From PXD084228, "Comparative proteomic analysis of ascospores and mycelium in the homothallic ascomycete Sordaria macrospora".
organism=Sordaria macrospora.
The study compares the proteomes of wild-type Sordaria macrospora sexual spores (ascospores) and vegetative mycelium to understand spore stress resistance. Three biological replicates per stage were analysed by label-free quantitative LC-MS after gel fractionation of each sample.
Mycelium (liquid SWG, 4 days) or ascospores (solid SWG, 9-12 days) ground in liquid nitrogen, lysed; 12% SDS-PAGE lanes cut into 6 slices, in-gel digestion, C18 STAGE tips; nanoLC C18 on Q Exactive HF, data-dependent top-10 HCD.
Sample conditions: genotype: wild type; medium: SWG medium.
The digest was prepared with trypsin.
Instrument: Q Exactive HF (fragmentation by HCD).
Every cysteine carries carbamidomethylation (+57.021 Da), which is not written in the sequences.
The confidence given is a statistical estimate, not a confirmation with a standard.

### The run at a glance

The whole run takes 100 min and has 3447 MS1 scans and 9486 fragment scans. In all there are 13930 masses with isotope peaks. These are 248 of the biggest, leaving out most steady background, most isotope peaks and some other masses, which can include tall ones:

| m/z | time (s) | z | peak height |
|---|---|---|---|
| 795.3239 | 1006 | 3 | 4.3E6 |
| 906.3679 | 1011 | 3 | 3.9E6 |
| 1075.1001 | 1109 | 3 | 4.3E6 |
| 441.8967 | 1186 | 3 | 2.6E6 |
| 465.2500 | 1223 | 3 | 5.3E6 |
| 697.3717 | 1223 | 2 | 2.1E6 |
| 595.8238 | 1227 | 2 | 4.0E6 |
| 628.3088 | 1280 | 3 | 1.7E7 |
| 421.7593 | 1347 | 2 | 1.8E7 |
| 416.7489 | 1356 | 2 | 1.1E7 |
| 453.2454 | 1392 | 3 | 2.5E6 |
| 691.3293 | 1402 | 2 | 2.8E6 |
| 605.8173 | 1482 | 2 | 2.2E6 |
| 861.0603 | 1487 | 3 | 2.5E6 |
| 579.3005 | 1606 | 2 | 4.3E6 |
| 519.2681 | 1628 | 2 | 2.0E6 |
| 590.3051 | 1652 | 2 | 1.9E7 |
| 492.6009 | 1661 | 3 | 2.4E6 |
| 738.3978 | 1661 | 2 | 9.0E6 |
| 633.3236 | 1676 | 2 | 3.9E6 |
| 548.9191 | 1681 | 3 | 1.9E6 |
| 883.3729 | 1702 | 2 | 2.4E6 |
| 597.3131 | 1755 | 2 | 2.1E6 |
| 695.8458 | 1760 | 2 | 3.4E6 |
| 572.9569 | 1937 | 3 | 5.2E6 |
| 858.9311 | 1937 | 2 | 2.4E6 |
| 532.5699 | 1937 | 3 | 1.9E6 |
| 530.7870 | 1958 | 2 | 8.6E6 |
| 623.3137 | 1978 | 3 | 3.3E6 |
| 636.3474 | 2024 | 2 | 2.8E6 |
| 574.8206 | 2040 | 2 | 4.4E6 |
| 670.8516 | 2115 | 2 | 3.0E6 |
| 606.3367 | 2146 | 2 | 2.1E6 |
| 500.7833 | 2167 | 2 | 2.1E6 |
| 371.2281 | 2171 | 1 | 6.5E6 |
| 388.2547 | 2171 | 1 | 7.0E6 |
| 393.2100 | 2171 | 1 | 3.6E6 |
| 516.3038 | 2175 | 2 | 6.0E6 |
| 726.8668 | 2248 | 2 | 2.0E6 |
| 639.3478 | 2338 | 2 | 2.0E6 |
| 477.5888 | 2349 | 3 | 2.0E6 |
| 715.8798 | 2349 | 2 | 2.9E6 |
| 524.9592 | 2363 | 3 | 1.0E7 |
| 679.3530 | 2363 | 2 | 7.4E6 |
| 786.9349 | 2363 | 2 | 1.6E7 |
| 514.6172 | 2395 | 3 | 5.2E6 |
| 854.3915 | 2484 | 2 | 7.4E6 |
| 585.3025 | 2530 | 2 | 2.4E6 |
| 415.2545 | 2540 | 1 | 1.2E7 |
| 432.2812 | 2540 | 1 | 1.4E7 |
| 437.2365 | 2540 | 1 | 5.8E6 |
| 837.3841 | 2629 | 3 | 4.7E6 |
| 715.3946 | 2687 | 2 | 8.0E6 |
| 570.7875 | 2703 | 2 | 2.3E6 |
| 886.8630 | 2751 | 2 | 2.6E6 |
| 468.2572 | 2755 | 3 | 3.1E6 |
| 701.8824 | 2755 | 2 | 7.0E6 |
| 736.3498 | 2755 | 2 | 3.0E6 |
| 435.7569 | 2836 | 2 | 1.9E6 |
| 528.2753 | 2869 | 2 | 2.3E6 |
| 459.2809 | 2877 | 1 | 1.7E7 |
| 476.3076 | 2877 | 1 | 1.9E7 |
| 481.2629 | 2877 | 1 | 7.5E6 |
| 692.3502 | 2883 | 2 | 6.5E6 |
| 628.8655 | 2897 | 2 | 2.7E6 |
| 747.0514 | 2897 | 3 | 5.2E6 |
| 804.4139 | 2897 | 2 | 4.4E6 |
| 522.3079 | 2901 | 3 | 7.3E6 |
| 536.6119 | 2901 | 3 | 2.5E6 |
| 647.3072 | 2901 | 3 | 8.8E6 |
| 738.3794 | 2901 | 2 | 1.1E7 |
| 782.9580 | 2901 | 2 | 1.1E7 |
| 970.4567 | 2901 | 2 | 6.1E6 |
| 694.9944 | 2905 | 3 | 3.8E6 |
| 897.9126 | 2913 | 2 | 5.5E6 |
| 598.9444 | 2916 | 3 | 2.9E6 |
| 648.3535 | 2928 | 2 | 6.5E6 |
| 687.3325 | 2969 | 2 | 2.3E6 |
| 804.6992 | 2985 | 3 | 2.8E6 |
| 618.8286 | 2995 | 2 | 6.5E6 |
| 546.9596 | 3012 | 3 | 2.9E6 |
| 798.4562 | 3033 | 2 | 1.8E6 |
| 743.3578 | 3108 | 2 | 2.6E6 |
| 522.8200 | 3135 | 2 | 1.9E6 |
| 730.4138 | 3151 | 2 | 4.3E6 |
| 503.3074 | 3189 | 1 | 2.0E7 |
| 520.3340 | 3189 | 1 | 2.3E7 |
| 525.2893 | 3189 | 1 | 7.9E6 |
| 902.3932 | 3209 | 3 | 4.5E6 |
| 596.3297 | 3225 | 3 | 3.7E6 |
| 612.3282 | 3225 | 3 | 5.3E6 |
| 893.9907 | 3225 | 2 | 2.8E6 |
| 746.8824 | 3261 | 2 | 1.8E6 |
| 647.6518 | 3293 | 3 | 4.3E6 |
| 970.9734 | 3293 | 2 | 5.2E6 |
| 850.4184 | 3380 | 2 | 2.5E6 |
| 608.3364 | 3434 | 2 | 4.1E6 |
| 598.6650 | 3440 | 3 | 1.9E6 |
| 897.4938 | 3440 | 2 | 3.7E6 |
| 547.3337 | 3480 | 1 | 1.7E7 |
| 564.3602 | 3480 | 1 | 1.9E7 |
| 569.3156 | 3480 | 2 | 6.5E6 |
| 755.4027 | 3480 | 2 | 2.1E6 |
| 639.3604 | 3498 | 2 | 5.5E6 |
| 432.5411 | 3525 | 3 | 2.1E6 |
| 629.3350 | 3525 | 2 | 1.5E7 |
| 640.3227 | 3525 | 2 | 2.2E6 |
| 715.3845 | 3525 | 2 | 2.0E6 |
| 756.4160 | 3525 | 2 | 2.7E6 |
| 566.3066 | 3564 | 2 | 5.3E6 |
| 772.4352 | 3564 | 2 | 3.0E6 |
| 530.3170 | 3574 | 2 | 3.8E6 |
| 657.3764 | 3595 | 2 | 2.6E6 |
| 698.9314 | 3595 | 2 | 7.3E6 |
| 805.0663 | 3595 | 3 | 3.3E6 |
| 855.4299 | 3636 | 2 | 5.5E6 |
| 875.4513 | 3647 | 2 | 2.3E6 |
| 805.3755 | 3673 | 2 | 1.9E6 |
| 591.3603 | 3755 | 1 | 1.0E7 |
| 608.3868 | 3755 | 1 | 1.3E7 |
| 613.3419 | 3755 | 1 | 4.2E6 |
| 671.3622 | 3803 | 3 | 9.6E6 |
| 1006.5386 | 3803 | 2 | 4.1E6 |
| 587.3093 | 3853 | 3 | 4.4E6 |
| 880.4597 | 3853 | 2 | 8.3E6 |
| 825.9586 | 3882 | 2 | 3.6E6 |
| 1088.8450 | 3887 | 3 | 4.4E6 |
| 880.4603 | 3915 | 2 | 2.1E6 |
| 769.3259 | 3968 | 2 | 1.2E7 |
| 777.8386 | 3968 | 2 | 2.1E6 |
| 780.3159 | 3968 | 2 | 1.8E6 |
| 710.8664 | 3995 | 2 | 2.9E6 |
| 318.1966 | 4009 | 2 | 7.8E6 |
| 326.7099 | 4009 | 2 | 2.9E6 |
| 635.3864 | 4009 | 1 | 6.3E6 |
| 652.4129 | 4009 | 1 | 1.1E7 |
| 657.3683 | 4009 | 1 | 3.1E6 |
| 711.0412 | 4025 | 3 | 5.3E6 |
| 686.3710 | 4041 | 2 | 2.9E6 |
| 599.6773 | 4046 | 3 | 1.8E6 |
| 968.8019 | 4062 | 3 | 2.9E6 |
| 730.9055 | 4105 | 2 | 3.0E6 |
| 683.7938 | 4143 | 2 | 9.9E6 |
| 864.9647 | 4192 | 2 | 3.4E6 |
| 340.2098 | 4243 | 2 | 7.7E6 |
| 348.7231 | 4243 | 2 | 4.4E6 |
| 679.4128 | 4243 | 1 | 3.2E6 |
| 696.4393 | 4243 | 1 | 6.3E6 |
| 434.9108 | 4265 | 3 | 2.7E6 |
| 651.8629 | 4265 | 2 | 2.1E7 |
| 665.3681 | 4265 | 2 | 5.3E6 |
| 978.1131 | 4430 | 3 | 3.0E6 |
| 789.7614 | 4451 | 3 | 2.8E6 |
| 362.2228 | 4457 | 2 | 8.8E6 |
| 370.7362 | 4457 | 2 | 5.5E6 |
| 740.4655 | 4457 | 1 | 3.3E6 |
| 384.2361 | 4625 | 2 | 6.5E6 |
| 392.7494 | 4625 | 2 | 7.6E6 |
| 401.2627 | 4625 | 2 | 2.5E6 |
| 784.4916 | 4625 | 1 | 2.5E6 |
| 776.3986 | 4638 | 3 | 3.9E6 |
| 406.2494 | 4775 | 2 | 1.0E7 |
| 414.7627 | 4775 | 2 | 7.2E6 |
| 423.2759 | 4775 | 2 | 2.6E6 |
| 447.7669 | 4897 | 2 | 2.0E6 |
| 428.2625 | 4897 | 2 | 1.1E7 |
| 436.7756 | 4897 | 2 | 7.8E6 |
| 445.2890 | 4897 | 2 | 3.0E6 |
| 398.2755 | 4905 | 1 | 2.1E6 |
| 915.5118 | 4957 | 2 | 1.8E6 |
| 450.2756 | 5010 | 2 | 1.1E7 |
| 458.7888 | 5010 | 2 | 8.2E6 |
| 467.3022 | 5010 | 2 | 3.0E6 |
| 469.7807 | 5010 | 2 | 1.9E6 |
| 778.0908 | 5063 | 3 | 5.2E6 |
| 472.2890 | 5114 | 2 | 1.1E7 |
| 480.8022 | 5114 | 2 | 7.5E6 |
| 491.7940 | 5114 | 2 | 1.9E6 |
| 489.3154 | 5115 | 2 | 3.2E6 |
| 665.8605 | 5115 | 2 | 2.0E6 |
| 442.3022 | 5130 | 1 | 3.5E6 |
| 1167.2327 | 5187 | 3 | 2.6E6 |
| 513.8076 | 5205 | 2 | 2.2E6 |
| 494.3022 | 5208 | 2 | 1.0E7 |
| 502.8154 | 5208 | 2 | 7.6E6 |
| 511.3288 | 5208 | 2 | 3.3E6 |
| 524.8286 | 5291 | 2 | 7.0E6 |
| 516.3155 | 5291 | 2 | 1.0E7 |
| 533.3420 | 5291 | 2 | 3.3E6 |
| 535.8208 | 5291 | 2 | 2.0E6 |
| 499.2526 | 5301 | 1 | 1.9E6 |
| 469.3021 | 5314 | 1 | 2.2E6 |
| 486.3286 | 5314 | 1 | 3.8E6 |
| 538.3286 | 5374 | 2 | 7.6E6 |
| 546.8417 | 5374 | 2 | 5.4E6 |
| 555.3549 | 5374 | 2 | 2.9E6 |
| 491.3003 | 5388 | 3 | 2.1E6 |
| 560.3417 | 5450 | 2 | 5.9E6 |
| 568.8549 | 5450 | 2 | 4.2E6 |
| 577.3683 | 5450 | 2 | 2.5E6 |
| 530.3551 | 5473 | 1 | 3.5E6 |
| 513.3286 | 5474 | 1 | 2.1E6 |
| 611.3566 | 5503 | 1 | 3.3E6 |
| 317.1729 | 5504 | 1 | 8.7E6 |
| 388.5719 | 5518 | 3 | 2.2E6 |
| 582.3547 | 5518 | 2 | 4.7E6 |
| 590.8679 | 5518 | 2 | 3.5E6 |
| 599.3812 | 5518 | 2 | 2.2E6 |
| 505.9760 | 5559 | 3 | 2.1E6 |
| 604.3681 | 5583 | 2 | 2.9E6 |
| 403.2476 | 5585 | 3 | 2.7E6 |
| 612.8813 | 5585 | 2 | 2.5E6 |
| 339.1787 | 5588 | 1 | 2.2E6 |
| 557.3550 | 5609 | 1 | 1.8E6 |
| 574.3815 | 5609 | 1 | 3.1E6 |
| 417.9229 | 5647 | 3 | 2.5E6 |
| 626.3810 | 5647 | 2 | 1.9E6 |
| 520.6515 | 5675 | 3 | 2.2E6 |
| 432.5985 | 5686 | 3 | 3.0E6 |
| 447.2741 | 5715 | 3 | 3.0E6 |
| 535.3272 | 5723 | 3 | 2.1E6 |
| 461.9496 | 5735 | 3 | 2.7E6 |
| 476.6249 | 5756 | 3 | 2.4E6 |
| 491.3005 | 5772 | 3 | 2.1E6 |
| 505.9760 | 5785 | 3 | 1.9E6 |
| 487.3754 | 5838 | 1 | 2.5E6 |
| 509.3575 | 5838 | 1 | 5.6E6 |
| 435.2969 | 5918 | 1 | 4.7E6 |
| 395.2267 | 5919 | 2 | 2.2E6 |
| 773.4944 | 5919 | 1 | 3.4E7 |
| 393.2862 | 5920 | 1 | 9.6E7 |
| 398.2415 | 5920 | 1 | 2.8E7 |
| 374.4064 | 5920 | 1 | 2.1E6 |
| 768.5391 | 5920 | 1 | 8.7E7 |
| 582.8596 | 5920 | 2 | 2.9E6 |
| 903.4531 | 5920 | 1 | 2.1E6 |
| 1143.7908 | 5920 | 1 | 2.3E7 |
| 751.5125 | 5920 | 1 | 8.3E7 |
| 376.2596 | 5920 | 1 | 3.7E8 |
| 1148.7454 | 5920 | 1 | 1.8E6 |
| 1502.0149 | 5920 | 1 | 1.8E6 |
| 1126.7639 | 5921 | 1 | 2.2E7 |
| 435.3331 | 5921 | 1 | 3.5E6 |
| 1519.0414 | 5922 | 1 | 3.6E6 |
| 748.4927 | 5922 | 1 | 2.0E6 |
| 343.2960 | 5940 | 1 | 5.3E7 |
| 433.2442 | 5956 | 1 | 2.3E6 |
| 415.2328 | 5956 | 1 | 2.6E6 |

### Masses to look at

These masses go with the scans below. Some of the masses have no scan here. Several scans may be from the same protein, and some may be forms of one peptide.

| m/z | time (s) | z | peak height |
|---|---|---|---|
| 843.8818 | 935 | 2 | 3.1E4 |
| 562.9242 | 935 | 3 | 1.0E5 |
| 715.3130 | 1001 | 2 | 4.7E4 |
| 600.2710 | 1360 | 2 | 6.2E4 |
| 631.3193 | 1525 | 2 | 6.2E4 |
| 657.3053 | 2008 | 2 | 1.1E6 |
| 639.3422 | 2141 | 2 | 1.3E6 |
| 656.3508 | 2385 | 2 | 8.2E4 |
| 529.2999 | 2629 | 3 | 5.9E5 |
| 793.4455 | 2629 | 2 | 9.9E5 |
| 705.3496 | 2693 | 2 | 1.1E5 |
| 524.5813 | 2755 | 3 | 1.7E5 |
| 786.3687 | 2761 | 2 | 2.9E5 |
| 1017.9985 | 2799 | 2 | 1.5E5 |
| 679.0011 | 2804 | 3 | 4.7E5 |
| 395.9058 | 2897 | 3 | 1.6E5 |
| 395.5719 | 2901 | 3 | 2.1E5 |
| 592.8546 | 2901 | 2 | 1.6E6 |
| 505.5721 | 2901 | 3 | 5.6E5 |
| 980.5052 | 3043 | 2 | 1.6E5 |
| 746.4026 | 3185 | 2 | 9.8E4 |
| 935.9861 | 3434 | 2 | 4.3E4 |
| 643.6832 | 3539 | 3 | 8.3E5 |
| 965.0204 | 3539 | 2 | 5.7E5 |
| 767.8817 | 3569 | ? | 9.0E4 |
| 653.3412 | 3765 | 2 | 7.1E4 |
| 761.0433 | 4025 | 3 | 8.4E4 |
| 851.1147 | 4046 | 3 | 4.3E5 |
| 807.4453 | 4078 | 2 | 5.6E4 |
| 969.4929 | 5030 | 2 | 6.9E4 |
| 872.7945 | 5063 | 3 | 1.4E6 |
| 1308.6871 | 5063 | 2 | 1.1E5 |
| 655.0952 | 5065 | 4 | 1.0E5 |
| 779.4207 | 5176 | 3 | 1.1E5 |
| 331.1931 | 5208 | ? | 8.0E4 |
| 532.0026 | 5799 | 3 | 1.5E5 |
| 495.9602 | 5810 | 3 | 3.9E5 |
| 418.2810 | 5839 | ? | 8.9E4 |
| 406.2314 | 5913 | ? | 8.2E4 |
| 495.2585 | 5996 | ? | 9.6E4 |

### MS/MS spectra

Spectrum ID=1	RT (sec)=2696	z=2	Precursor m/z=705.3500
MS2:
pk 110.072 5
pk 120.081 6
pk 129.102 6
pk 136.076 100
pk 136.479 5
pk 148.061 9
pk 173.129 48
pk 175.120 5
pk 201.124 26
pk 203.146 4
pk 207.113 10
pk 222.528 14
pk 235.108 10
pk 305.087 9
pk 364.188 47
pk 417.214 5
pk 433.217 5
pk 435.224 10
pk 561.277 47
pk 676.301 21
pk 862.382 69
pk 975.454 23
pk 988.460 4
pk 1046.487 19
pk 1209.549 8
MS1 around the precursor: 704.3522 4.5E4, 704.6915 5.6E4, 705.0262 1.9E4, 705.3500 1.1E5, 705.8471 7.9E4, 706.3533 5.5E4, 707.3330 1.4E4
Call: SIYAIWDQGNSR, probability 90%
Source protein: Peptidase A1 domain-containing protein (SMACR_07843, A0A8S8ZLD4)
Ions assigned:
* 136.076 = imm(Y)
* 173.129 = a2
* 175.120 = y1
* 201.124 = b2
* 207.113 = internal YA-CO
* 235.108 = internal YA
* 364.188 = b3
* 417.214 = b4-H2O
* 433.217 = y4
* 435.224 = b4
* 561.277 = y5
* 676.301 = y6
* 862.382 = y7
* 975.454 = y8

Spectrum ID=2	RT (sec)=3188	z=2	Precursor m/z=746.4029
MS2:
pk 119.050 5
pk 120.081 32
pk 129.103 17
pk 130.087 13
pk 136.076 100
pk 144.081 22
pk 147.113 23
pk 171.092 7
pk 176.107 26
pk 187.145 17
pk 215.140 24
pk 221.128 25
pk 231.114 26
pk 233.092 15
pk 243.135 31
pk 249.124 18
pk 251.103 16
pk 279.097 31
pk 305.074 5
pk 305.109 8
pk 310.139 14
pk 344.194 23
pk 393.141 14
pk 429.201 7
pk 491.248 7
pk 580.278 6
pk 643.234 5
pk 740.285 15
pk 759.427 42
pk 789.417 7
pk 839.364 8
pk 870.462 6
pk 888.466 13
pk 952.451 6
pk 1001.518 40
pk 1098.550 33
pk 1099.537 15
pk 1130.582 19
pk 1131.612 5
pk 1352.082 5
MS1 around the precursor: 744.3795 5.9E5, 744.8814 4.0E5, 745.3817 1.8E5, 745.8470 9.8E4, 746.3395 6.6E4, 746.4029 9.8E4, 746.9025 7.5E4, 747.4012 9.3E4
Call: FTLEIEPTETIAK, probability 99%
Source protein: UV excision repair protein RAD23 (SMACR_02013, A0A8S8ZUM0)
Ions assigned:
* 120.081 = imm(F)
* 129.103 = y1-H2O
* 130.087 = y1-NH3
* 147.113 = y1
* 221.128 = a2
* 231.114 = b2-H2O
* 249.124 = b2
* 344.194 = b3-H2O
* 491.248 = b4
* 759.427 = y7
* 870.462 = y8-H2O
* 888.466 = y8
* 1130.582 = y10

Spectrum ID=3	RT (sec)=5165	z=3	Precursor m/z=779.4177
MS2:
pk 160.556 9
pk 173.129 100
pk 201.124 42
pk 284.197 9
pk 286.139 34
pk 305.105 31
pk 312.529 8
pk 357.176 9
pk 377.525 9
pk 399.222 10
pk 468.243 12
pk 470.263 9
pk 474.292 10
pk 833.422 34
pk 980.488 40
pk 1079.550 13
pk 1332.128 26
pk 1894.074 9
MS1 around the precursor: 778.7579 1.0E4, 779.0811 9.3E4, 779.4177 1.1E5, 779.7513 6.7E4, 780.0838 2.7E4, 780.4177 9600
Call: SILGDLAVLTN(+0.98)GTVFTEELDVK selected as M+1, probability 55%
Source protein: Heat shock protein 60 (SMACR_02337, A0A8S8ZTK5), if the peptide is right
Ions assigned:
* 173.129 = a2
* 201.124 = b2
* 284.197 = internal ILG
* 286.139 = internal LGD
* 357.176 = internal GDLA
* 399.222 = internal ILGD
* 468.243 = b5-H2O
* 474.292 = y4
* 833.422 = y7
* 980.488 = y8
* 1079.550 = y9

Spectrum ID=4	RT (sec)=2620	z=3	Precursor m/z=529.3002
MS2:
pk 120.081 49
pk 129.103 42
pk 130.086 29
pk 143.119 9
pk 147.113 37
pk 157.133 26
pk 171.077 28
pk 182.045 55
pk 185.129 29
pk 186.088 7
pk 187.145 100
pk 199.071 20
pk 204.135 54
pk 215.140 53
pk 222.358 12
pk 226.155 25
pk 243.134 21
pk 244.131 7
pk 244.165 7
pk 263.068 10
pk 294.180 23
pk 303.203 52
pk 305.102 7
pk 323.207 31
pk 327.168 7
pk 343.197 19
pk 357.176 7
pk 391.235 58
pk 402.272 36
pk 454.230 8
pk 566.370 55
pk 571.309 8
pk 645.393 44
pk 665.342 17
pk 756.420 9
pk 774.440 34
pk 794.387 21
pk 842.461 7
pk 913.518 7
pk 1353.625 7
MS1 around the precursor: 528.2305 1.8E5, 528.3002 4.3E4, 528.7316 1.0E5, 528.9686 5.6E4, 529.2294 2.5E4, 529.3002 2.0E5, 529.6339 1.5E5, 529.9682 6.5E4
Call: TIIENAGLEGSVVVGK, probability 99%
Source protein: Heat shock protein 60 (SMACR_02337, A0A8S8ZTK5)
Ions assigned:
* 129.103 = y1-H2O
* 130.086 = y1-NH3
* 147.113 = y1
* 186.088 = internal NA
* 187.145 = a2
* 204.135 = y2
* 215.140 = b2
* 243.134 = internal IE
* 244.131 = internal GSV
* 303.203 = y3
* 343.197 = internal GSVV
* 357.176 = internal IEN
* 402.272 = y4
* 571.309 = b5
* 645.393 = y7
* 756.420 = y8-H2O
* 774.440 = y8

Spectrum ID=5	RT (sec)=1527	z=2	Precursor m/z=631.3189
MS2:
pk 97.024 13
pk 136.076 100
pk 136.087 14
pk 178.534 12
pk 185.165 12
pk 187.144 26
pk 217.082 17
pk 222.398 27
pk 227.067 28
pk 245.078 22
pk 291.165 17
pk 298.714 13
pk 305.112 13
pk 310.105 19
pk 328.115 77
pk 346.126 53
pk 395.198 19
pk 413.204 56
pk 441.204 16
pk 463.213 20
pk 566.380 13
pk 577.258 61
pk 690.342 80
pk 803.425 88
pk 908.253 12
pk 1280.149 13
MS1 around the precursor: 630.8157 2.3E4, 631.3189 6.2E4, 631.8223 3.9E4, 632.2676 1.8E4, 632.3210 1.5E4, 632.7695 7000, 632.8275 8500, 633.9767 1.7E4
Call: EDTIILNGDGSK, probability 99%
Source protein: Heat shock protein 60 (SMACR_02337, A0A8S8ZTK5)
Ions assigned:
* 217.082 = a2
* 227.067 = b2-H2O
* 245.078 = b2
* 291.165 = y3
* 328.115 = b3-H2O
* 346.126 = b3
* 441.204 = b4-H2O
* 463.213 = y5
* 577.258 = y6
* 690.342 = y7
* 803.425 = y8

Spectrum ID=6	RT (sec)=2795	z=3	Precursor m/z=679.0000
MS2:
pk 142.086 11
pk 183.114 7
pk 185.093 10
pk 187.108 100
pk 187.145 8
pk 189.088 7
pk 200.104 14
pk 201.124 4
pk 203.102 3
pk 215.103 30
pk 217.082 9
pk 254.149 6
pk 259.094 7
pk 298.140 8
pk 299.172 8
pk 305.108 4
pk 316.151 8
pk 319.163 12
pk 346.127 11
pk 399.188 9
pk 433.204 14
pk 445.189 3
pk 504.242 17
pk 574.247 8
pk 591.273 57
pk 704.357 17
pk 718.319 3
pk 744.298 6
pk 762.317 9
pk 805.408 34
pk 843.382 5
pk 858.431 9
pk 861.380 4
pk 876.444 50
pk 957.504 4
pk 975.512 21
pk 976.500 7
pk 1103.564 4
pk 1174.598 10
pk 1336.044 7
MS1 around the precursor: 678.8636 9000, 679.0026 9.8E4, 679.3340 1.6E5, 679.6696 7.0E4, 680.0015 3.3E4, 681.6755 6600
Call: DVTTSEEVAQVATISANGDK, probability 99%
Source protein: Heat shock protein 60 (SMACR_02337, A0A8S8ZTK5)
Ions assigned:
* 183.114 = internal VT-H2O
* 185.093 = internal TT-H2O
* 187.108 = a2
* 189.088 = internal TS
* 200.104 = internal AQ
* 201.124 = internal VT
* 203.102 = internal TT
* 215.103 = b2
* 217.082 = internal SE
* 259.094 = internal EE
* 298.140 = b3-H2O
* 299.172 = internal VAQ
* 316.151 = b3
* 319.163 = y3
* 346.127 = internal SEE
* 399.188 = b4-H2O
* 433.204 = y4
* 504.242 = y5
* 574.247 = y6-NH3
* 591.273 = y6
* 704.357 = y7
* 744.298 = b7-H2O
* 762.317 = b7
* 805.408 = y8
* 843.382 = b8-H2O
* 858.431 = y9-H2O
* 861.380 = b8
* 876.444 = y9
* 957.504 = y10-H2O
* 975.512 = y10
* 1103.564 = y11
* 1174.598 = y12

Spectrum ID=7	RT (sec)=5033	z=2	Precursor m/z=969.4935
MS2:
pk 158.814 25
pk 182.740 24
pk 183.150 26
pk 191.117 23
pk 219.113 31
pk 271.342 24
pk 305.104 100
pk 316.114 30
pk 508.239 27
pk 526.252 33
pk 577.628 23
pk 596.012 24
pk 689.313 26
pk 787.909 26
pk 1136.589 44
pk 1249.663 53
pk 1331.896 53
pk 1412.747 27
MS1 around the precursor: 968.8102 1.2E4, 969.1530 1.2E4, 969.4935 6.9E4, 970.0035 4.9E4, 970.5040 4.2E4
Call: (+42.01)-SEGPLYLGFDLSTQQLK, probability 90%
Source protein: Xylulose kinase (SMACR_02164, A0A8S8ZWA5)
Ions assigned:
* 316.114 = b3
* 508.239 = b5-H2O
* 526.252 = b5
* 689.313 = b6
* 1136.589 = y10
* 1249.663 = y11
* 1412.747 = y12

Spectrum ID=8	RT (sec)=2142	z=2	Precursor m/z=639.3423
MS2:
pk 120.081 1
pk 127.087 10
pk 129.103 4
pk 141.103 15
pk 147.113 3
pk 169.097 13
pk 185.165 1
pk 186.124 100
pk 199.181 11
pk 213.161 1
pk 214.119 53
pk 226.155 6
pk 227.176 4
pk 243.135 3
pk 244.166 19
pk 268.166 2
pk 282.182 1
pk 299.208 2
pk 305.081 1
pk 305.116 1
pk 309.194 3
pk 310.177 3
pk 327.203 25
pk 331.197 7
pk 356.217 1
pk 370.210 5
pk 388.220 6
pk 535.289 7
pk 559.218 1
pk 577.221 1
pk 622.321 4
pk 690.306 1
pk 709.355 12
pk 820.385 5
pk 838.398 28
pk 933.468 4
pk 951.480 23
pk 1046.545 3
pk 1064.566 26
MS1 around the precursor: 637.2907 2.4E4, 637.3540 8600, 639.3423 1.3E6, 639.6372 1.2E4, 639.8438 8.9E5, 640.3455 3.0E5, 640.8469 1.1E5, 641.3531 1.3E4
Call: NVLIESSFGSPK, probability 99%
Source protein: Heat shock protein 60 (SMACR_02337, A0A8S8ZTK5)
Ions assigned:
* 120.081 = imm(F)
* 129.103 = y1-H2O
* 147.113 = y1
* 185.165 = internal VL-CO
* 186.124 = a2
* 199.181 = internal LI-CO
* 213.161 = internal VL
* 214.119 = b2
* 226.155 = y2-H2O
* 227.176 = internal LI
* 243.135 = internal IE
* 244.166 = y2
* 299.208 = a3
* 309.194 = b3-H2O
* 310.177 = b3-NH3
* 327.203 = b3
* 331.197 = y3
* 356.217 = internal LIE
* 370.210 = y4-H2O
* 388.220 = y4
* 535.289 = y5
* 622.321 = y6
* 709.355 = y7
* 820.385 = y8-H2O
* 838.398 = y8
* 933.468 = y9-H2O
* 951.480 = y9
* 1046.545 = y10-H2O
* 1064.566 = y10

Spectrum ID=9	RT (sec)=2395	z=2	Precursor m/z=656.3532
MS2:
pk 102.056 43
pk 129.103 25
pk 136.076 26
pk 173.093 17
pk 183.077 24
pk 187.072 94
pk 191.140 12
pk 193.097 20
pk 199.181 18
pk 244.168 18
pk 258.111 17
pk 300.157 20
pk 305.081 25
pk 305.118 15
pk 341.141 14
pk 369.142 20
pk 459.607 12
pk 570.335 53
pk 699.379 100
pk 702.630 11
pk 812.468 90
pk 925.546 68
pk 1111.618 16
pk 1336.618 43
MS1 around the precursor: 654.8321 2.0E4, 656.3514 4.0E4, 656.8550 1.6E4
Call: EAGELIEAGLGPR, probability 99%
Source protein: Uncharacterized protein (SMACR_03421, A0A8S8ZJ36)
Ions assigned:
* 102.056 = a1
* 173.093 = a2
* 183.077 = b2-H2O
* 187.072 = internal GE
* 258.111 = b3
* 300.157 = internal GEL
* 369.142 = b4-H2O
* 570.335 = y6
* 699.379 = y7
* 812.468 = y8
* 925.546 = y9
* 1111.618 = y11

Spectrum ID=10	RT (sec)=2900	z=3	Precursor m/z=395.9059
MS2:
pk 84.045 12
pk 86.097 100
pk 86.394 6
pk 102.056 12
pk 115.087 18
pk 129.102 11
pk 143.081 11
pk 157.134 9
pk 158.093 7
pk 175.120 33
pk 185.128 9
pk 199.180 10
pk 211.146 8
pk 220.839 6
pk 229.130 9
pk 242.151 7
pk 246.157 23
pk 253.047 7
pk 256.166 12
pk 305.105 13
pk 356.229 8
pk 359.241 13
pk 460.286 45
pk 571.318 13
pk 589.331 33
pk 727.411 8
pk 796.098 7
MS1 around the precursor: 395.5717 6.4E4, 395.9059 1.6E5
Call: AALLAGVETLAR selected as M+1, probability 99%
Source protein: Heat shock protein 60 (SMACR_02337, A0A8S8ZTK5)
Ions assigned:
* 84.045 = imm(E-H2O)
* 86.097 = imm(L/I)
* 102.056 = imm(E)
* 115.087 = a2
* 143.081 = b2
* 157.134 = internal AL-CO
* 158.093 = y1-NH3
* 175.120 = y1
* 185.128 = internal AL
* 229.130 = y2-NH3
* 242.151 = internal LAG
* 246.157 = y2
* 256.166 = b3
* 359.241 = y3
* 460.286 = y4
* 571.318 = y5-H2O
* 589.331 = y5
* 727.411 = y7-H2O

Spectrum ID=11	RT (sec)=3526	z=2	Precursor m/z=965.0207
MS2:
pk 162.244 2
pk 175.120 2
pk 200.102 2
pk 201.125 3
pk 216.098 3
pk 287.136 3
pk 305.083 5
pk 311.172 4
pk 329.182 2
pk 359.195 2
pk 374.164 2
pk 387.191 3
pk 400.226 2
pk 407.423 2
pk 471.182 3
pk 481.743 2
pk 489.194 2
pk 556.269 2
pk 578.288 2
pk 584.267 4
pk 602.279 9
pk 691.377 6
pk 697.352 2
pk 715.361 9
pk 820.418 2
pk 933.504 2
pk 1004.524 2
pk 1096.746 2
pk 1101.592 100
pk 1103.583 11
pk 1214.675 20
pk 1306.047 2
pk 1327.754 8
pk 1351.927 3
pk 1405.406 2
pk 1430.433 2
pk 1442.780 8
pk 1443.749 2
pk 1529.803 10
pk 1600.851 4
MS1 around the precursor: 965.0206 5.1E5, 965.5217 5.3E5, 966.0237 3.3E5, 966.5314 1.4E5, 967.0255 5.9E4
Call: ISQASDIIPALEISSQTR, probability 99%
Source protein: Heat shock protein 60 (SMACR_02337, A0A8S8ZTK5)
Ions assigned:
* 175.120 = y1
* 200.102 = internal QA
* 201.125 = b2
* 216.098 = internal SQ
* 287.136 = internal SQA
* 311.172 = b3-H2O
* 329.182 = b3
* 387.191 = internal ASDI
* 400.226 = b4
* 578.288 = y5
* 584.267 = b6-H2O
* 602.279 = b6
* 691.377 = y6
* 697.352 = b7-H2O
* 715.361 = b7
* 820.418 = y7
* 933.504 = y8
* 1004.524 = y9
* 1101.592 = y10
* 1214.675 = y11
* 1327.754 = y12
* 1442.780 = y13
* 1529.803 = y14
* 1600.851 = y15

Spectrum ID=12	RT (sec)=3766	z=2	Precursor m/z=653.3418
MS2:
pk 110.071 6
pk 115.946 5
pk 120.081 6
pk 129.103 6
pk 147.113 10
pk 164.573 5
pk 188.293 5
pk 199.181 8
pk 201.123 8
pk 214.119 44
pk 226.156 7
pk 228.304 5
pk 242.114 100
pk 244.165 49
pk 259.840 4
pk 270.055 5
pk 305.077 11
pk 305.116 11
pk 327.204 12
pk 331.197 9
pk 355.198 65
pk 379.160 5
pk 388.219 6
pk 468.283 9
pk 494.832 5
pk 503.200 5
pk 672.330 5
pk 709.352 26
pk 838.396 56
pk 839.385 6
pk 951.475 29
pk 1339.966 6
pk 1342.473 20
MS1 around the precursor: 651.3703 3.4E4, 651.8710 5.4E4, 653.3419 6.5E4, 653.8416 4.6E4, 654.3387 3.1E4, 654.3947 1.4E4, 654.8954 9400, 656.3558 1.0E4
Relative to scan 8, this peptide measures about 28.00 Da heavier. The peaks in common include scan 8's y1, y2, y3, y4, y7, y8 and y9. Moved by the same mass: that scan's b2 to 242.114, b3 to 355.198.
Call: (+27.99)-NVLIESSFGSPK, probability 85%
Source protein: Heat shock protein 60 (SMACR_02337, A0A8S8ZTK5)
Ions assigned:
* 120.081 = imm(F)
* 129.103 = y1-H2O
* 147.113 = y1
* 214.119 = a2
* 226.156 = y2-H2O
* 242.114 = b2
* 244.165 = y2
* 327.204 = a3
* 331.197 = y3
* 355.198 = b3
* 379.160 = internal SSFG
* 388.219 = y4
* 468.283 = b4
* 709.352 = y7
* 838.396 = y8
* 951.475 = y9

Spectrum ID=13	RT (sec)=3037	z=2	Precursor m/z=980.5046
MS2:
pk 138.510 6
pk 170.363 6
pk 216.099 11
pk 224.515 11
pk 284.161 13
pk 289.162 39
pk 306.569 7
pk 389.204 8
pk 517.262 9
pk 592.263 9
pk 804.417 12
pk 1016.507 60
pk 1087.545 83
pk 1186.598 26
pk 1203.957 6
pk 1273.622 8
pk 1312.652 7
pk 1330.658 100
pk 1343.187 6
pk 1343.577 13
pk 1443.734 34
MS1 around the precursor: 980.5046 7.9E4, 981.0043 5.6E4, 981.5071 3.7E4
Call: TSLSQIGSVAPDVITSDNR, probability 99%
Source protein: Uncharacterized protein (SMACR_08935, A0A8S8ZPW9)
Ions assigned:
* 216.099 = internal SQ
* 284.161 = b3-H2O
* 289.162 = y2
* 389.204 = b4
* 517.262 = b5
* 592.263 = y5
* 804.417 = y7
* 1016.507 = y9
* 1087.545 = y10
* 1186.598 = y11
* 1273.622 = y12
* 1312.652 = y13-H2O
* 1330.658 = y13
* 1443.734 = y14

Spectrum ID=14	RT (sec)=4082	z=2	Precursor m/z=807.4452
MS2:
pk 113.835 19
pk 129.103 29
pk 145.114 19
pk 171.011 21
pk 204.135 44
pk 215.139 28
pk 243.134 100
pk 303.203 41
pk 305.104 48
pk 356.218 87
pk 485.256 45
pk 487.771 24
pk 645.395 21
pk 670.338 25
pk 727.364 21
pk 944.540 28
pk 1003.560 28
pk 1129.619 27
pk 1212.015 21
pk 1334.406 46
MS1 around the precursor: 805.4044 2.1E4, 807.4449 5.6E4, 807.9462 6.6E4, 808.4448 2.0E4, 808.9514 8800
Compared with scan 4, this peptide measures about 28.00 Da heavier. The peaks in common include that scan's y2, y3 and y7. Shifted by that mass: scan 4's b2 to 243.134.
Call: (+27.99)-TIIENAGLEGSVVVGK, probability 90%
Source protein: Heat shock protein 60 (SMACR_02337, A0A8S8ZTK5)
Ions assigned:
* 129.103 = y1-H2O
* 204.135 = y2
* 215.139 = a2
* 243.134 = b2
* 303.203 = y3
* 356.218 = b3
* 485.256 = b4
* 645.395 = y7
* 670.338 = b6
* 727.364 = b7
* 944.540 = y10
* 1129.619 = y12

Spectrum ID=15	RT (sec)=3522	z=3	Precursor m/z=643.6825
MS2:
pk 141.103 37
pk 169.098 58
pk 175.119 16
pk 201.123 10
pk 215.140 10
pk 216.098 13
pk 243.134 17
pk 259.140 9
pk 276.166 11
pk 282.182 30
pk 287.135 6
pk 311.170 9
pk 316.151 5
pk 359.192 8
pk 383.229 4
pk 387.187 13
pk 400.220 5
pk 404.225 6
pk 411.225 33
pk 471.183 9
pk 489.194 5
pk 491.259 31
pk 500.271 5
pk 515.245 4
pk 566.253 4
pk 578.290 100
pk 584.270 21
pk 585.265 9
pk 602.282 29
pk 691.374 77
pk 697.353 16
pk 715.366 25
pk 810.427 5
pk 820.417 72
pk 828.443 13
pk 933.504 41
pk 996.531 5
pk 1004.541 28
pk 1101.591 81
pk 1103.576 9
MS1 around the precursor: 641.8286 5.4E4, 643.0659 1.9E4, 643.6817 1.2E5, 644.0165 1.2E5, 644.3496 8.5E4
The same neutral mass as scan 11, at another charge and at about the same time. Shared peaks include scan 11's b7, y1, y5, y6, y7, y8, y9 and y10.
Call: ISQASDIIPALEISSQTR, probability 99%
Source protein: Heat shock protein 60 (SMACR_02337, A0A8S8ZTK5)
Ions assigned:
* 141.103 = internal PA-CO
* 169.098 = internal PA
* 175.119 = y1
* 201.123 = b2
* 215.140 = internal LE-CO
* 216.098 = internal SQ
* 243.134 = internal LE
* 259.140 = y2-NH3
* 276.166 = y2
* 282.182 = internal IPA
* 287.135 = internal SQA
* 311.170 = b3-H2O
* 316.151 = internal SDI
* 387.187 = internal ASDI
* 400.220 = b4
* 404.225 = y3
* 411.225 = internal PALE
* 491.259 = y4
* 578.290 = y5
* 584.270 = b6-H2O
* 602.282 = b6
* 691.374 = y6
* 697.353 = b7-H2O
* 715.366 = b7
* 810.427 = b8-H2O
* 820.417 = y7
* 828.443 = b8
* 933.504 = y8
* 996.531 = b10
* 1004.541 = y9
* 1101.591 = y10

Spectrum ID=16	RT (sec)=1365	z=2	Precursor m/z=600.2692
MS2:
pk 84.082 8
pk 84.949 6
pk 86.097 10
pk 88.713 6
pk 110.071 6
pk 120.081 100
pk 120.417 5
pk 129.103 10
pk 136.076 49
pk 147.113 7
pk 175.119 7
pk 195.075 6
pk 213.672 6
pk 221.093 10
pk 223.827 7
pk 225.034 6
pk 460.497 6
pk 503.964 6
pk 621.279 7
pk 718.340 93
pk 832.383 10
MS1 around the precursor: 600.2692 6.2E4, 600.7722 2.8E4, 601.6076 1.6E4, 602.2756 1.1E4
Call: YGFNPTEESR, probability 99%
Source protein: Peptidase A1 domain-containing protein (SMACR_07843, A0A8S8ZLD4)
Ions assigned:
* 120.081 = imm(F)
* 136.076 = imm(Y)
* 175.119 = y1
* 221.093 = b2
* 621.279 = y5
* 718.340 = y6
* 832.383 = y7

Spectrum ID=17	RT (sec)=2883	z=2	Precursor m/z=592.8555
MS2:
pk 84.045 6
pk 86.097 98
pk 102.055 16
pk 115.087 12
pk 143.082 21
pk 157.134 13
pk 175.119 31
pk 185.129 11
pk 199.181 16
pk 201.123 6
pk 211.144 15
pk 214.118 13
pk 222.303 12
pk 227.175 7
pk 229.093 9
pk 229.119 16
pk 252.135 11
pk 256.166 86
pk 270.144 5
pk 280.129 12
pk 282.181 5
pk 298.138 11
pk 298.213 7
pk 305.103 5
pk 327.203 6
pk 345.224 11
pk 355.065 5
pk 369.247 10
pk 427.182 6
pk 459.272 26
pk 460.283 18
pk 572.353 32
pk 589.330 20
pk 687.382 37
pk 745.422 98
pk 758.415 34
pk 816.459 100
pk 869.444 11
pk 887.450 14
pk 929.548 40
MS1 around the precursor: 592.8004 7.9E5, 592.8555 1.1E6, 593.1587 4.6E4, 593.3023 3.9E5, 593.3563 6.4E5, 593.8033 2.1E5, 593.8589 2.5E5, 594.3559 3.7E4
Call: AALLAGVETLAR, probability 99%
Source protein: Heat shock protein 60 (SMACR_02337, A0A8S8ZTK5)
Ions assigned:
* 84.045 = imm(E-H2O)
* 86.097 = imm(L/I)
* 102.055 = imm(E)
* 115.087 = a2
* 143.082 = b2
* 157.134 = internal AL-CO
* 175.119 = y1
* 185.129 = internal AL
* 199.181 = internal LL-CO
* 201.123 = internal VE-CO
* 227.175 = internal LL
* 229.119 = internal VE
* 256.166 = b3
* 298.213 = internal ALL
* 369.247 = b4
* 460.283 = y4
* 589.330 = y5
* 745.422 = y7
* 816.459 = y8
* 929.548 = y9

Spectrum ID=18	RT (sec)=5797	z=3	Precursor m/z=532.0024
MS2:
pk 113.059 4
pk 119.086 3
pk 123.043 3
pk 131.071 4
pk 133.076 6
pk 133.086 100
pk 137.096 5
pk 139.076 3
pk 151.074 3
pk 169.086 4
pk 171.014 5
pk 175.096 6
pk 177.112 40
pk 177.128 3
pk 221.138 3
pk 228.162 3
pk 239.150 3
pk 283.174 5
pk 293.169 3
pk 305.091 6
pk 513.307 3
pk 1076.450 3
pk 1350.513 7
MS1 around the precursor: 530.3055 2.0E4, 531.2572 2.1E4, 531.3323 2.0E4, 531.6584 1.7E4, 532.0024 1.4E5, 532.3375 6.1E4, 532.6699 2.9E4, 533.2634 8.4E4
Call: none found

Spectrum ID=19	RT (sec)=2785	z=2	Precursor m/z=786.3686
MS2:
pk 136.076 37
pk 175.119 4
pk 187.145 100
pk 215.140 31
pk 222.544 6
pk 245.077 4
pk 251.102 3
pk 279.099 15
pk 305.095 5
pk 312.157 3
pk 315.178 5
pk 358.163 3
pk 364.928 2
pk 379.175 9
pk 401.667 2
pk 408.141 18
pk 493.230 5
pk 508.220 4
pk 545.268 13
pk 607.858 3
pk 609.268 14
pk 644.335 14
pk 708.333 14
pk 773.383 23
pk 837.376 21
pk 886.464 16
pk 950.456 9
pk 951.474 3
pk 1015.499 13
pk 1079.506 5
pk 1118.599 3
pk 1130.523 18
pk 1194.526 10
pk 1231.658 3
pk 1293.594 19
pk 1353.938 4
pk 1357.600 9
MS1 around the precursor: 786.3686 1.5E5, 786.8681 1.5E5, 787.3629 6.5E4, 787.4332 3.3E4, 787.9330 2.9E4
Call: TLYDELEVTEGM(+15.99)R, probability 99%
Source protein: Heat shock protein 60 (SMACR_02337, A0A8S8ZTK5)
Ions assigned:
* 136.076 = imm(Y)
* 175.119 = y1
* 187.145 = a2
* 215.140 = b2
* 245.077 = internal DE
* 251.102 = internal YD-CO
* 279.099 = internal YD
* 315.178 = y3-CH4SO
* 358.163 = internal DEL
* 379.175 = y3
* 408.141 = internal YDE
* 493.230 = b4
* 508.220 = y4
* 545.268 = y5-CH4SO
* 609.268 = y5
* 644.335 = y6-CH4SO
* 708.333 = y6
* 773.383 = y7-CH4SO
* 837.376 = y7
* 886.464 = y8-CH4SO
* 950.456 = y8
* 1079.506 = y9
* 1194.526 = y10
* 1293.594 = y11-CH4SO
* 1357.600 = y11

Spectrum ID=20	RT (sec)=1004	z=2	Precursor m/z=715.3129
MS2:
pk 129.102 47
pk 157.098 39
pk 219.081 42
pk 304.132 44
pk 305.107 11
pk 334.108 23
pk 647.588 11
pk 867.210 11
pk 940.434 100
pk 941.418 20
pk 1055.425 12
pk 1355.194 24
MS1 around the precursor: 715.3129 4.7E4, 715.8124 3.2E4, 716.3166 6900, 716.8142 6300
Call: GVM(+15.99)ADPSTSEYEK, probability 90%
Source protein: Heat shock protein 60 (SMACR_02337, A0A8S8ZTK5)
Ions assigned:
* 129.102 = a2
* 157.098 = b2
* 219.081 = internal M(+15.99)A
* 304.132 = b3
* 334.108 = internal M(+15.99)AD
* 940.434 = y8

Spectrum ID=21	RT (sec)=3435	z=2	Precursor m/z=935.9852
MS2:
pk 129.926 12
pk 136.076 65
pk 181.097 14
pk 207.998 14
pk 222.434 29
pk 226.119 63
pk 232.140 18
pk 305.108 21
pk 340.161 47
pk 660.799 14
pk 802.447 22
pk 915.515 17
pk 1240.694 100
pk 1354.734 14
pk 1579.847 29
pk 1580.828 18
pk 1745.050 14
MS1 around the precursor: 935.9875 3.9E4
Call: YQPQNPDIIATLAVDGR, probability 90%
Source protein: Histone-binding protein RBBP4-like N-terminal domain-containing protein (SMACR_06531, A0A8S8ZW92)
Ions assigned:
* 136.076 = imm(Y)
* 226.119 = internal QP
* 232.140 = y2
* 340.161 = internal PQN
* 802.447 = y8
* 915.515 = y9
* 1240.694 = y12
* 1354.734 = y13
* 1579.847 = y15

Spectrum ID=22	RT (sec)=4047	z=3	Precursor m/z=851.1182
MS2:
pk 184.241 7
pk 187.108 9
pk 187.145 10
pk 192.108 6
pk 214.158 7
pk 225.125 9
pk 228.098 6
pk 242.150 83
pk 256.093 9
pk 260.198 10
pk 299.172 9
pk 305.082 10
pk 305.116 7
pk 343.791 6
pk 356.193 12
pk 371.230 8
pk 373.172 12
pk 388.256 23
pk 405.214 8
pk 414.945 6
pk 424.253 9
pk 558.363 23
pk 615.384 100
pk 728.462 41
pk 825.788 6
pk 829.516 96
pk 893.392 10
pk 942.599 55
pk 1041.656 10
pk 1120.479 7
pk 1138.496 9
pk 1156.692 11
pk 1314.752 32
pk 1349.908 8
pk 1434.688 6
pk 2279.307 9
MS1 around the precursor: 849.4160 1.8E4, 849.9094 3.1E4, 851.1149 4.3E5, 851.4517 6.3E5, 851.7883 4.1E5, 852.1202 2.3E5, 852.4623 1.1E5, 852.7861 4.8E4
Call: IQYGDGSTASGTVGTDVITLGGLQIK, probability 99%
Source protein: Peptidase A1 domain-containing protein (SMACR_07843, A0A8S8ZLD4)
Ions assigned:
* 214.158 = a2
* 225.125 = b2-NH3
* 242.150 = b2
* 260.198 = y2
* 299.172 = internal GLQ
* 356.193 = internal GGLQ
* 371.230 = y3-NH3
* 373.172 = internal VGTD
* 388.256 = y3
* 405.214 = b3
* 558.363 = y5
* 615.384 = y6
* 728.462 = y7
* 829.516 = y8
* 893.392 = b9
* 942.599 = y9
* 1041.656 = y10
* 1120.479 = b12-H2O
* 1138.496 = b12
* 1156.692 = y11
* 1314.752 = y13

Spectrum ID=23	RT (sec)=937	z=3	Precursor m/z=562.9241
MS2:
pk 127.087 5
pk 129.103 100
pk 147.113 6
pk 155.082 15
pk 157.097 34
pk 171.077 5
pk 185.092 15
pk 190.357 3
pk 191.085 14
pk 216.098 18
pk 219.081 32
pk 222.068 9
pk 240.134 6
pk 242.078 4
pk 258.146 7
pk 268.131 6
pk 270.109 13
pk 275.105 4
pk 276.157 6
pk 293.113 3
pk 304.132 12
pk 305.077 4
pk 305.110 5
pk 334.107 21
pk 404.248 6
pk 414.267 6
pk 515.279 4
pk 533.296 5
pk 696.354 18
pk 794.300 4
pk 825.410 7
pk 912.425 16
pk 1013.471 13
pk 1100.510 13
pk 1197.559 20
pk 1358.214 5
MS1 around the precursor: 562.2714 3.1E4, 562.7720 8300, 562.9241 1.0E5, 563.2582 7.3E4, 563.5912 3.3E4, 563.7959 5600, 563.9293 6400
Against scan 20, the neutral mass is about 257.14 Da heavier. Recurring here: that scan's b2 and b3. Moved by the same mass: scan 20's y8 to 1197.559 (y10 here).
Call: GVM(+15.99)ADPSTSEYEKEK, probability 99%
Source protein: Heat shock protein 60 (SMACR_02337, A0A8S8ZTK5)
Ions assigned:
* 129.103 = a2
* 147.113 = y1
* 157.097 = b2
* 185.092 = internal PS
* 191.085 = internal M(+15.99)A-CO
* 219.081 = internal M(+15.99)A
* 240.134 = b3-CH4SO
* 258.146 = y2-H2O
* 276.157 = y2
* 293.113 = internal EY
* 304.132 = b3
* 334.107 = internal M(+15.99)AD
* 404.248 = y3
* 515.279 = y4-H2O
* 533.296 = y4
* 696.354 = y5
* 825.410 = y6
* 912.425 = y7
* 1013.471 = y8
* 1100.510 = y9
* 1197.559 = y10

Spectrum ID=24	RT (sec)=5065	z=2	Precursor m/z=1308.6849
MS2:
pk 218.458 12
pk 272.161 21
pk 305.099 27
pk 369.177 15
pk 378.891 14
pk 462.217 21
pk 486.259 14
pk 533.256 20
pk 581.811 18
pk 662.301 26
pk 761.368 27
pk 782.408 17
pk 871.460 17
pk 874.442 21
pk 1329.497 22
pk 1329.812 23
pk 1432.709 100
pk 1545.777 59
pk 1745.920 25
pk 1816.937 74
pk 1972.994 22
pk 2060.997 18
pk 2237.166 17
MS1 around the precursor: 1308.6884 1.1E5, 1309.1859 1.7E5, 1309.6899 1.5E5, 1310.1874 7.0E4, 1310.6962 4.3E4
Call: TGLVDASGVASLLGTTEVAIVEADAEK, probability 90%
Source protein: Heat shock protein 60 (SMACR_02337, A0A8S8ZTK5)
Ions assigned:
* 272.161 = b3
* 462.217 = y4
* 486.259 = b5
* 533.256 = y5
* 662.301 = y6
* 761.368 = y7
* 782.408 = b9-H2O
* 871.460 = b10
* 874.442 = y8
* 1432.709 = y14
* 1545.777 = y15
* 1745.920 = y17
* 1816.937 = y18

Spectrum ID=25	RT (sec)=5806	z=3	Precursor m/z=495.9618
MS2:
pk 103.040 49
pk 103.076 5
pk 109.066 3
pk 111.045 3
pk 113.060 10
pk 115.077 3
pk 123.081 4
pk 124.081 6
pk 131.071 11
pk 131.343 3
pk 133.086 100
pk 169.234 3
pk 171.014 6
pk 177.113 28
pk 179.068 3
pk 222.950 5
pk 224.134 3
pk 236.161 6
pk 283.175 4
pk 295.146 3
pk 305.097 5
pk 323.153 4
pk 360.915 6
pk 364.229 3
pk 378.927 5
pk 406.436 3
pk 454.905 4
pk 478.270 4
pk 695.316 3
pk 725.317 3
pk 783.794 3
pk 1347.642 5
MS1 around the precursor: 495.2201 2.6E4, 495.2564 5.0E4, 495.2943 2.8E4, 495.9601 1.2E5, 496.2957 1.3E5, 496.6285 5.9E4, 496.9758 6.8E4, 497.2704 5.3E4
Call: RSLVRM(+15.99)VPGVLSR, probability 35%
Source protein: C2H2-type domain-containing protein (SMACR_07898, A0A8S8ZFA6), if the peptide is right
Ions assigned:
* 364.229 = y7(2+)
* 478.270 = b8(2+)

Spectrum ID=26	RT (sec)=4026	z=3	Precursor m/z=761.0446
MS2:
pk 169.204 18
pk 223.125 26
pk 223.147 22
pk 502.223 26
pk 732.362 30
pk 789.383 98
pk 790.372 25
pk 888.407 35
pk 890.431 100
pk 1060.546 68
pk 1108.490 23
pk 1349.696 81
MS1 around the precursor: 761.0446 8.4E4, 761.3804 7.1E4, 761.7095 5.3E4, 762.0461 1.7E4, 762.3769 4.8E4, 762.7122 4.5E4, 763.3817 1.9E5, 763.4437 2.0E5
Call: SPAFGELDAYGIGLTGSNELNR, probability 90%
Source protein: MTHFR SAM-binding regulatory domain-containing protein (SMACR_00862, A0A8S9A7I5)
Ions assigned:
* 732.362 = y6
* 789.383 = y7
* 888.407 = b9
* 890.431 = y8
* 1060.546 = y10
* 1108.490 = b11

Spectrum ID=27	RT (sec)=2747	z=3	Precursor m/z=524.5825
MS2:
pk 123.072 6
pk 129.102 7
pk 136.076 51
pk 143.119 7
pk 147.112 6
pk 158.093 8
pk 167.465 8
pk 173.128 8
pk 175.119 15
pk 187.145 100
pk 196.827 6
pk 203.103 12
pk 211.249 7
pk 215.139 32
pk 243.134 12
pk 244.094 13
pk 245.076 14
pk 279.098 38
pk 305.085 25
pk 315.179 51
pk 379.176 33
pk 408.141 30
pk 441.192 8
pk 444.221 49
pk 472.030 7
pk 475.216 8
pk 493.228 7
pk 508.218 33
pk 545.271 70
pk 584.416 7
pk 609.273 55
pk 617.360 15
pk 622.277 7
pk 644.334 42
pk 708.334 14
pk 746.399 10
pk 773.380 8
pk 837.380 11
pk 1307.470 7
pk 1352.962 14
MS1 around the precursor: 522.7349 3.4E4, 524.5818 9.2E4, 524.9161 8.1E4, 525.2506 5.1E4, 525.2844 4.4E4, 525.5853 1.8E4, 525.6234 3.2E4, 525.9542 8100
Same neutral mass as scan 19, in a different charge state. Shared peaks include that scan's b2, b4, y1, y3, y4, y5, y6 and y7.
Call: TLYDELEVTEGM(+15.99)R, probability 99%
Source protein: Heat shock protein 60 (SMACR_02337, A0A8S8ZTK5)
Ions assigned:
* 136.076 = imm(Y)
* 158.093 = y1-NH3
* 175.119 = y1
* 187.145 = a2
* 215.139 = b2
* 243.134 = internal EL
* 245.076 = internal DE
* 279.098 = internal YD
* 315.179 = y3-CH4SO
* 379.176 = y3
* 408.141 = internal YDE
* 444.221 = y4-CH4SO
* 475.216 = b4-H2O
* 493.228 = b4
* 508.218 = y4
* 545.271 = y5-CH4SO
* 609.273 = y5
* 622.277 = b5
* 644.334 = y6-CH4SO
* 708.334 = y6
* 773.380 = y7-CH4SO
* 837.380 = y7

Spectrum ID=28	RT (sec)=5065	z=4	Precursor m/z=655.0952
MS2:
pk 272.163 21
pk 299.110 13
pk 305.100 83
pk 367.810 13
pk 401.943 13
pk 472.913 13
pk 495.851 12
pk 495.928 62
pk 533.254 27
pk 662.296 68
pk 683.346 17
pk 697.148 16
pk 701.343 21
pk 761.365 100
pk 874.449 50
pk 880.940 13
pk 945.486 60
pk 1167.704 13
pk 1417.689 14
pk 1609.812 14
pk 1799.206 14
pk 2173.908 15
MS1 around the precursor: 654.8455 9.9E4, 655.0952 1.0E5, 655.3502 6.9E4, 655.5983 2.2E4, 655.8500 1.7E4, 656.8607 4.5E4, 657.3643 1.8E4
Call: TGLVDASGVASLLGTTEVAIVEADAEK selected as M+1, probability 90%
Source protein: Heat shock protein 60 (SMACR_02337, A0A8S8ZTK5)
Ions assigned:
* 272.163 = b3
* 533.254 = y5
* 662.296 = y6
* 701.343 = b8
* 761.365 = y7
* 874.449 = y8
* 945.486 = y9

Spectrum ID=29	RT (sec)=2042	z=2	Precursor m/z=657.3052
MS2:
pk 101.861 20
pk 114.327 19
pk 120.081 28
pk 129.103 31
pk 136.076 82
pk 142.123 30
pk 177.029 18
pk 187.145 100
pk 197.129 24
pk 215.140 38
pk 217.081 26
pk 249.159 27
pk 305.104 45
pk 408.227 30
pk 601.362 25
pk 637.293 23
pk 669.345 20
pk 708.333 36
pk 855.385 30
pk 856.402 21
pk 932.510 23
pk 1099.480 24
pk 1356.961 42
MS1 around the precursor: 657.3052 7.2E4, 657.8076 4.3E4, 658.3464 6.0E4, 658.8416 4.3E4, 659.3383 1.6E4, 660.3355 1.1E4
Call: LTDEFANDFNK, probability 99%
Source protein: Heat shock protein 60 (SMACR_02337, A0A8S8ZTK5)
Ions assigned:
* 120.081 = imm(F)
* 129.103 = y1-H2O
* 187.145 = a2
* 197.129 = b2-H2O
* 215.140 = b2
* 217.081 = internal TD
* 408.227 = y3
* 637.293 = y5
* 708.333 = y6
* 855.385 = y7
* 1099.480 = y9

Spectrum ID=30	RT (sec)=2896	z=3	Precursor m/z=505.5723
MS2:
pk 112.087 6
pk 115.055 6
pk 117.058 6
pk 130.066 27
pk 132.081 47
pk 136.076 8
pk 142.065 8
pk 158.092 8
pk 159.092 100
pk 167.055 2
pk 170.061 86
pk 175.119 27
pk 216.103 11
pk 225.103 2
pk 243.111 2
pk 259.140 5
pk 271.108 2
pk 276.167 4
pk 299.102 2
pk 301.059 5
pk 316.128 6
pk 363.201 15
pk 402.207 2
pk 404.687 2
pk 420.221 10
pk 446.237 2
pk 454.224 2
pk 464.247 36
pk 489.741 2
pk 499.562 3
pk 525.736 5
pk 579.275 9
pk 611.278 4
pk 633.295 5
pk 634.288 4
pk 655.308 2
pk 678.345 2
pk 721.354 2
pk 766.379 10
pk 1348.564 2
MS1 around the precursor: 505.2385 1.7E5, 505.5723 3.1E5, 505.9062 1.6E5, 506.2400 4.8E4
Call: no confident match

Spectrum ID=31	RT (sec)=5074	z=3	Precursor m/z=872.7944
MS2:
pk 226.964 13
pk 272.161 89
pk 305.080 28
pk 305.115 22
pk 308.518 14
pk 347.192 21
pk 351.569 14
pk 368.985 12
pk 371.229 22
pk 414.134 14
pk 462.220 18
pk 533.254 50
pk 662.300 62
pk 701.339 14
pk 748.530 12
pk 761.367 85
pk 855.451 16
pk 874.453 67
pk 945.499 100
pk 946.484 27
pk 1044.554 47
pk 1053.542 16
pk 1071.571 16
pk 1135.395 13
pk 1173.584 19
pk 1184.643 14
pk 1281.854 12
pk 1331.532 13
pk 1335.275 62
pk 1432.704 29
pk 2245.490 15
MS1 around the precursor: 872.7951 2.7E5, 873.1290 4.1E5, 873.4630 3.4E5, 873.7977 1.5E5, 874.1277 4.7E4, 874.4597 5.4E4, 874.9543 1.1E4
The same neutral mass as scan 24, in a different charge state and at about the same time. Shared peaks include scan 24's b3, y4, y5, y6, y7, y8 and y14.
Call: TGLVDASGVASLLGTTEVAIVEADAEK, probability 99%
Source protein: Heat shock protein 60 (SMACR_02337, A0A8S8ZTK5)
Ions assigned:
* 272.161 = b3
* 347.192 = y3
* 371.229 = b4
* 462.220 = y4
* 533.254 = y5
* 662.300 = y6
* 701.339 = b8
* 761.367 = y7
* 874.453 = y8
* 945.499 = y9
* 1044.554 = y10
* 1053.542 = b12-H2O
* 1071.571 = b12
* 1173.584 = y11
* 1184.643 = b13
* 1432.704 = y14

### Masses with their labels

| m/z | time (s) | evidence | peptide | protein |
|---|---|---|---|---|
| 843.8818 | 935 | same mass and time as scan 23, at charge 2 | GVM(+15.99)ADPSTSEYEKEK | Heat shock protein 60 (A0A8S8ZTK5) |
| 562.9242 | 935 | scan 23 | GVM(+15.99)ADPSTSEYEKEK | Heat shock protein 60 (A0A8S8ZTK5) |
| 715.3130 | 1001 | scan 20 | GVM(+15.99)ADPSTSEYEK | Heat shock protein 60 (A0A8S8ZTK5) |
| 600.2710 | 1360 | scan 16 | YGFNPTEESR | Peptidase A1 domain-containing protein (A0A8S8ZLD4) |
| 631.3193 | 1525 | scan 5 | EDTIILNGDGSK | Heat shock protein 60 (A0A8S8ZTK5) |
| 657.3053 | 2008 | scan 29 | LTDEFANDFNK | Heat shock protein 60 (A0A8S8ZTK5) |
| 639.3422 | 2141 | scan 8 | NVLIESSFGSPK | Heat shock protein 60 (A0A8S8ZTK5) |
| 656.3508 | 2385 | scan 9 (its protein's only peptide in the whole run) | EAGELIEAGLGPR | Uncharacterized protein (A0A8S8ZJ36) (rests on one peptide) |
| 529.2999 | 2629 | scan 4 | TIIENAGLEGSVVVGK | Heat shock protein 60 (A0A8S8ZTK5) |
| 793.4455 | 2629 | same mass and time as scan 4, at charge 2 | TIIENAGLEGSVVVGK | Heat shock protein 60 (A0A8S8ZTK5) |
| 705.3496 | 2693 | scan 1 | SIYAIWDQGNSR | Peptidase A1 domain-containing protein (A0A8S8ZLD4) |
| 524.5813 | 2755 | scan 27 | TLYDELEVTEGM(+15.99)R | Heat shock protein 60 (A0A8S8ZTK5) |
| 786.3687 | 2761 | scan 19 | TLYDELEVTEGM(+15.99)R | Heat shock protein 60 (A0A8S8ZTK5) |
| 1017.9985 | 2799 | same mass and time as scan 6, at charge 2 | DVTTSEEVAQVATISANGDK | Heat shock protein 60 (A0A8S8ZTK5) |
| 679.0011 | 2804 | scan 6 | DVTTSEEVAQVATISANGDK | Heat shock protein 60 (A0A8S8ZTK5) |
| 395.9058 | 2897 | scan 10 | AALLAGVETLAR selected as M+1 | Heat shock protein 60 (A0A8S8ZTK5) |
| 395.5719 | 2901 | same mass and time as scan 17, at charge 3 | AALLAGVETLAR | Heat shock protein 60 (A0A8S8ZTK5) |
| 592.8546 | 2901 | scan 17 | AALLAGVETLAR | Heat shock protein 60 (A0A8S8ZTK5) |
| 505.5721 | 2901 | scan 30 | no label | - |
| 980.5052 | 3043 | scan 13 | TSLSQIGSVAPDVITSDNR | Uncharacterized protein (A0A8S8ZPW9) |
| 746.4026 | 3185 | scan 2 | FTLEIEPTETIAK | UV excision repair protein RAD23 (A0A8S8ZUM0) |
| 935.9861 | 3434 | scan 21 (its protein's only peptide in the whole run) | YQPQNPDIIATLAVDGR | Histone-binding protein RBBP4-like N-terminal domain-containing protein (A0A8S8ZW92) (rests on one peptide) |
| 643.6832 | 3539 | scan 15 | ISQASDIIPALEISSQTR | Heat shock protein 60 (A0A8S8ZTK5) |
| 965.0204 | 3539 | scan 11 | ISQASDIIPALEISSQTR | Heat shock protein 60 (A0A8S8ZTK5) |
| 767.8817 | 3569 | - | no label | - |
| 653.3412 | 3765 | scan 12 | (+27.99)-NVLIESSFGSPK | Heat shock protein 60 (A0A8S8ZTK5) |
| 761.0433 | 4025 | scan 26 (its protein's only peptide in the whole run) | SPAFGELDAYGIGLTGSNELNR | MTHFR SAM-binding regulatory domain-containing protein (A0A8S9A7I5) (rests on one peptide) |
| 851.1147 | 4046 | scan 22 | IQYGDGSTASGTVGTDVITLGGLQIK | Peptidase A1 domain-containing protein (A0A8S8ZLD4) |
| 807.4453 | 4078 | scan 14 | (+27.99)-TIIENAGLEGSVVVGK | Heat shock protein 60 (A0A8S8ZTK5) |
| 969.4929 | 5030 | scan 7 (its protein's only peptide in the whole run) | (+42.01)-SEGPLYLGFDLSTQQLK | Xylulose kinase (A0A8S8ZWA5) (rests on one peptide) |
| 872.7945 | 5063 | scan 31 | TGLVDASGVASLLGTTEVAIVEADAEK | Heat shock protein 60 (A0A8S8ZTK5) |
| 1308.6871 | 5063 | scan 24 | TGLVDASGVASLLGTTEVAIVEADAEK | Heat shock protein 60 (A0A8S8ZTK5) |
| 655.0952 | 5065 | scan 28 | TGLVDASGVASLLGTTEVAIVEADAEK selected as M+1 | Heat shock protein 60 (A0A8S8ZTK5) |
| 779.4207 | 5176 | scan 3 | SILGDLAVLTN(+0.98)GTVFTEELDVK selected as M+1 (uncertain) | Heat shock protein 60 (A0A8S8ZTK5), if the peptide is right |
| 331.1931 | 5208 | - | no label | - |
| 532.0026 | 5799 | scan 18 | no label | - |
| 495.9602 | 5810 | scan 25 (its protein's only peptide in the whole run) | RSLVRM(+15.99)VPGVLSR (only a guess) | C2H2-type domain-containing protein (A0A8S8ZFA6), if the peptide is right (rests on one peptide) |
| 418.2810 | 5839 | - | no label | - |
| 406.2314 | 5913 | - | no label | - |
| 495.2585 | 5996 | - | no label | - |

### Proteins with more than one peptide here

- Scans 1, 16 and 22: 3 peptides of Peptidase A1 domain-containing protein (SMACR_07843, A0A8S8ZLD4). These scans cover residues 54-63, 176-201 and 428-439 of its 493 residues.
- Scans 4, 5, 6, 8, 10, 11, 12, 14, 15, 17, 19, 20, 23, 24, 27, 28, 29 and 31: 11 peptides of Heat shock protein 60 (SMACR_02337, A0A8S8ZTK5). These scans cover residues 37-48, 60-71, 160-179, 205-217, 250-267, 351-362, 374-388, 478-504 and 530-556 of its 574 residues. Scan 3 may belong here too.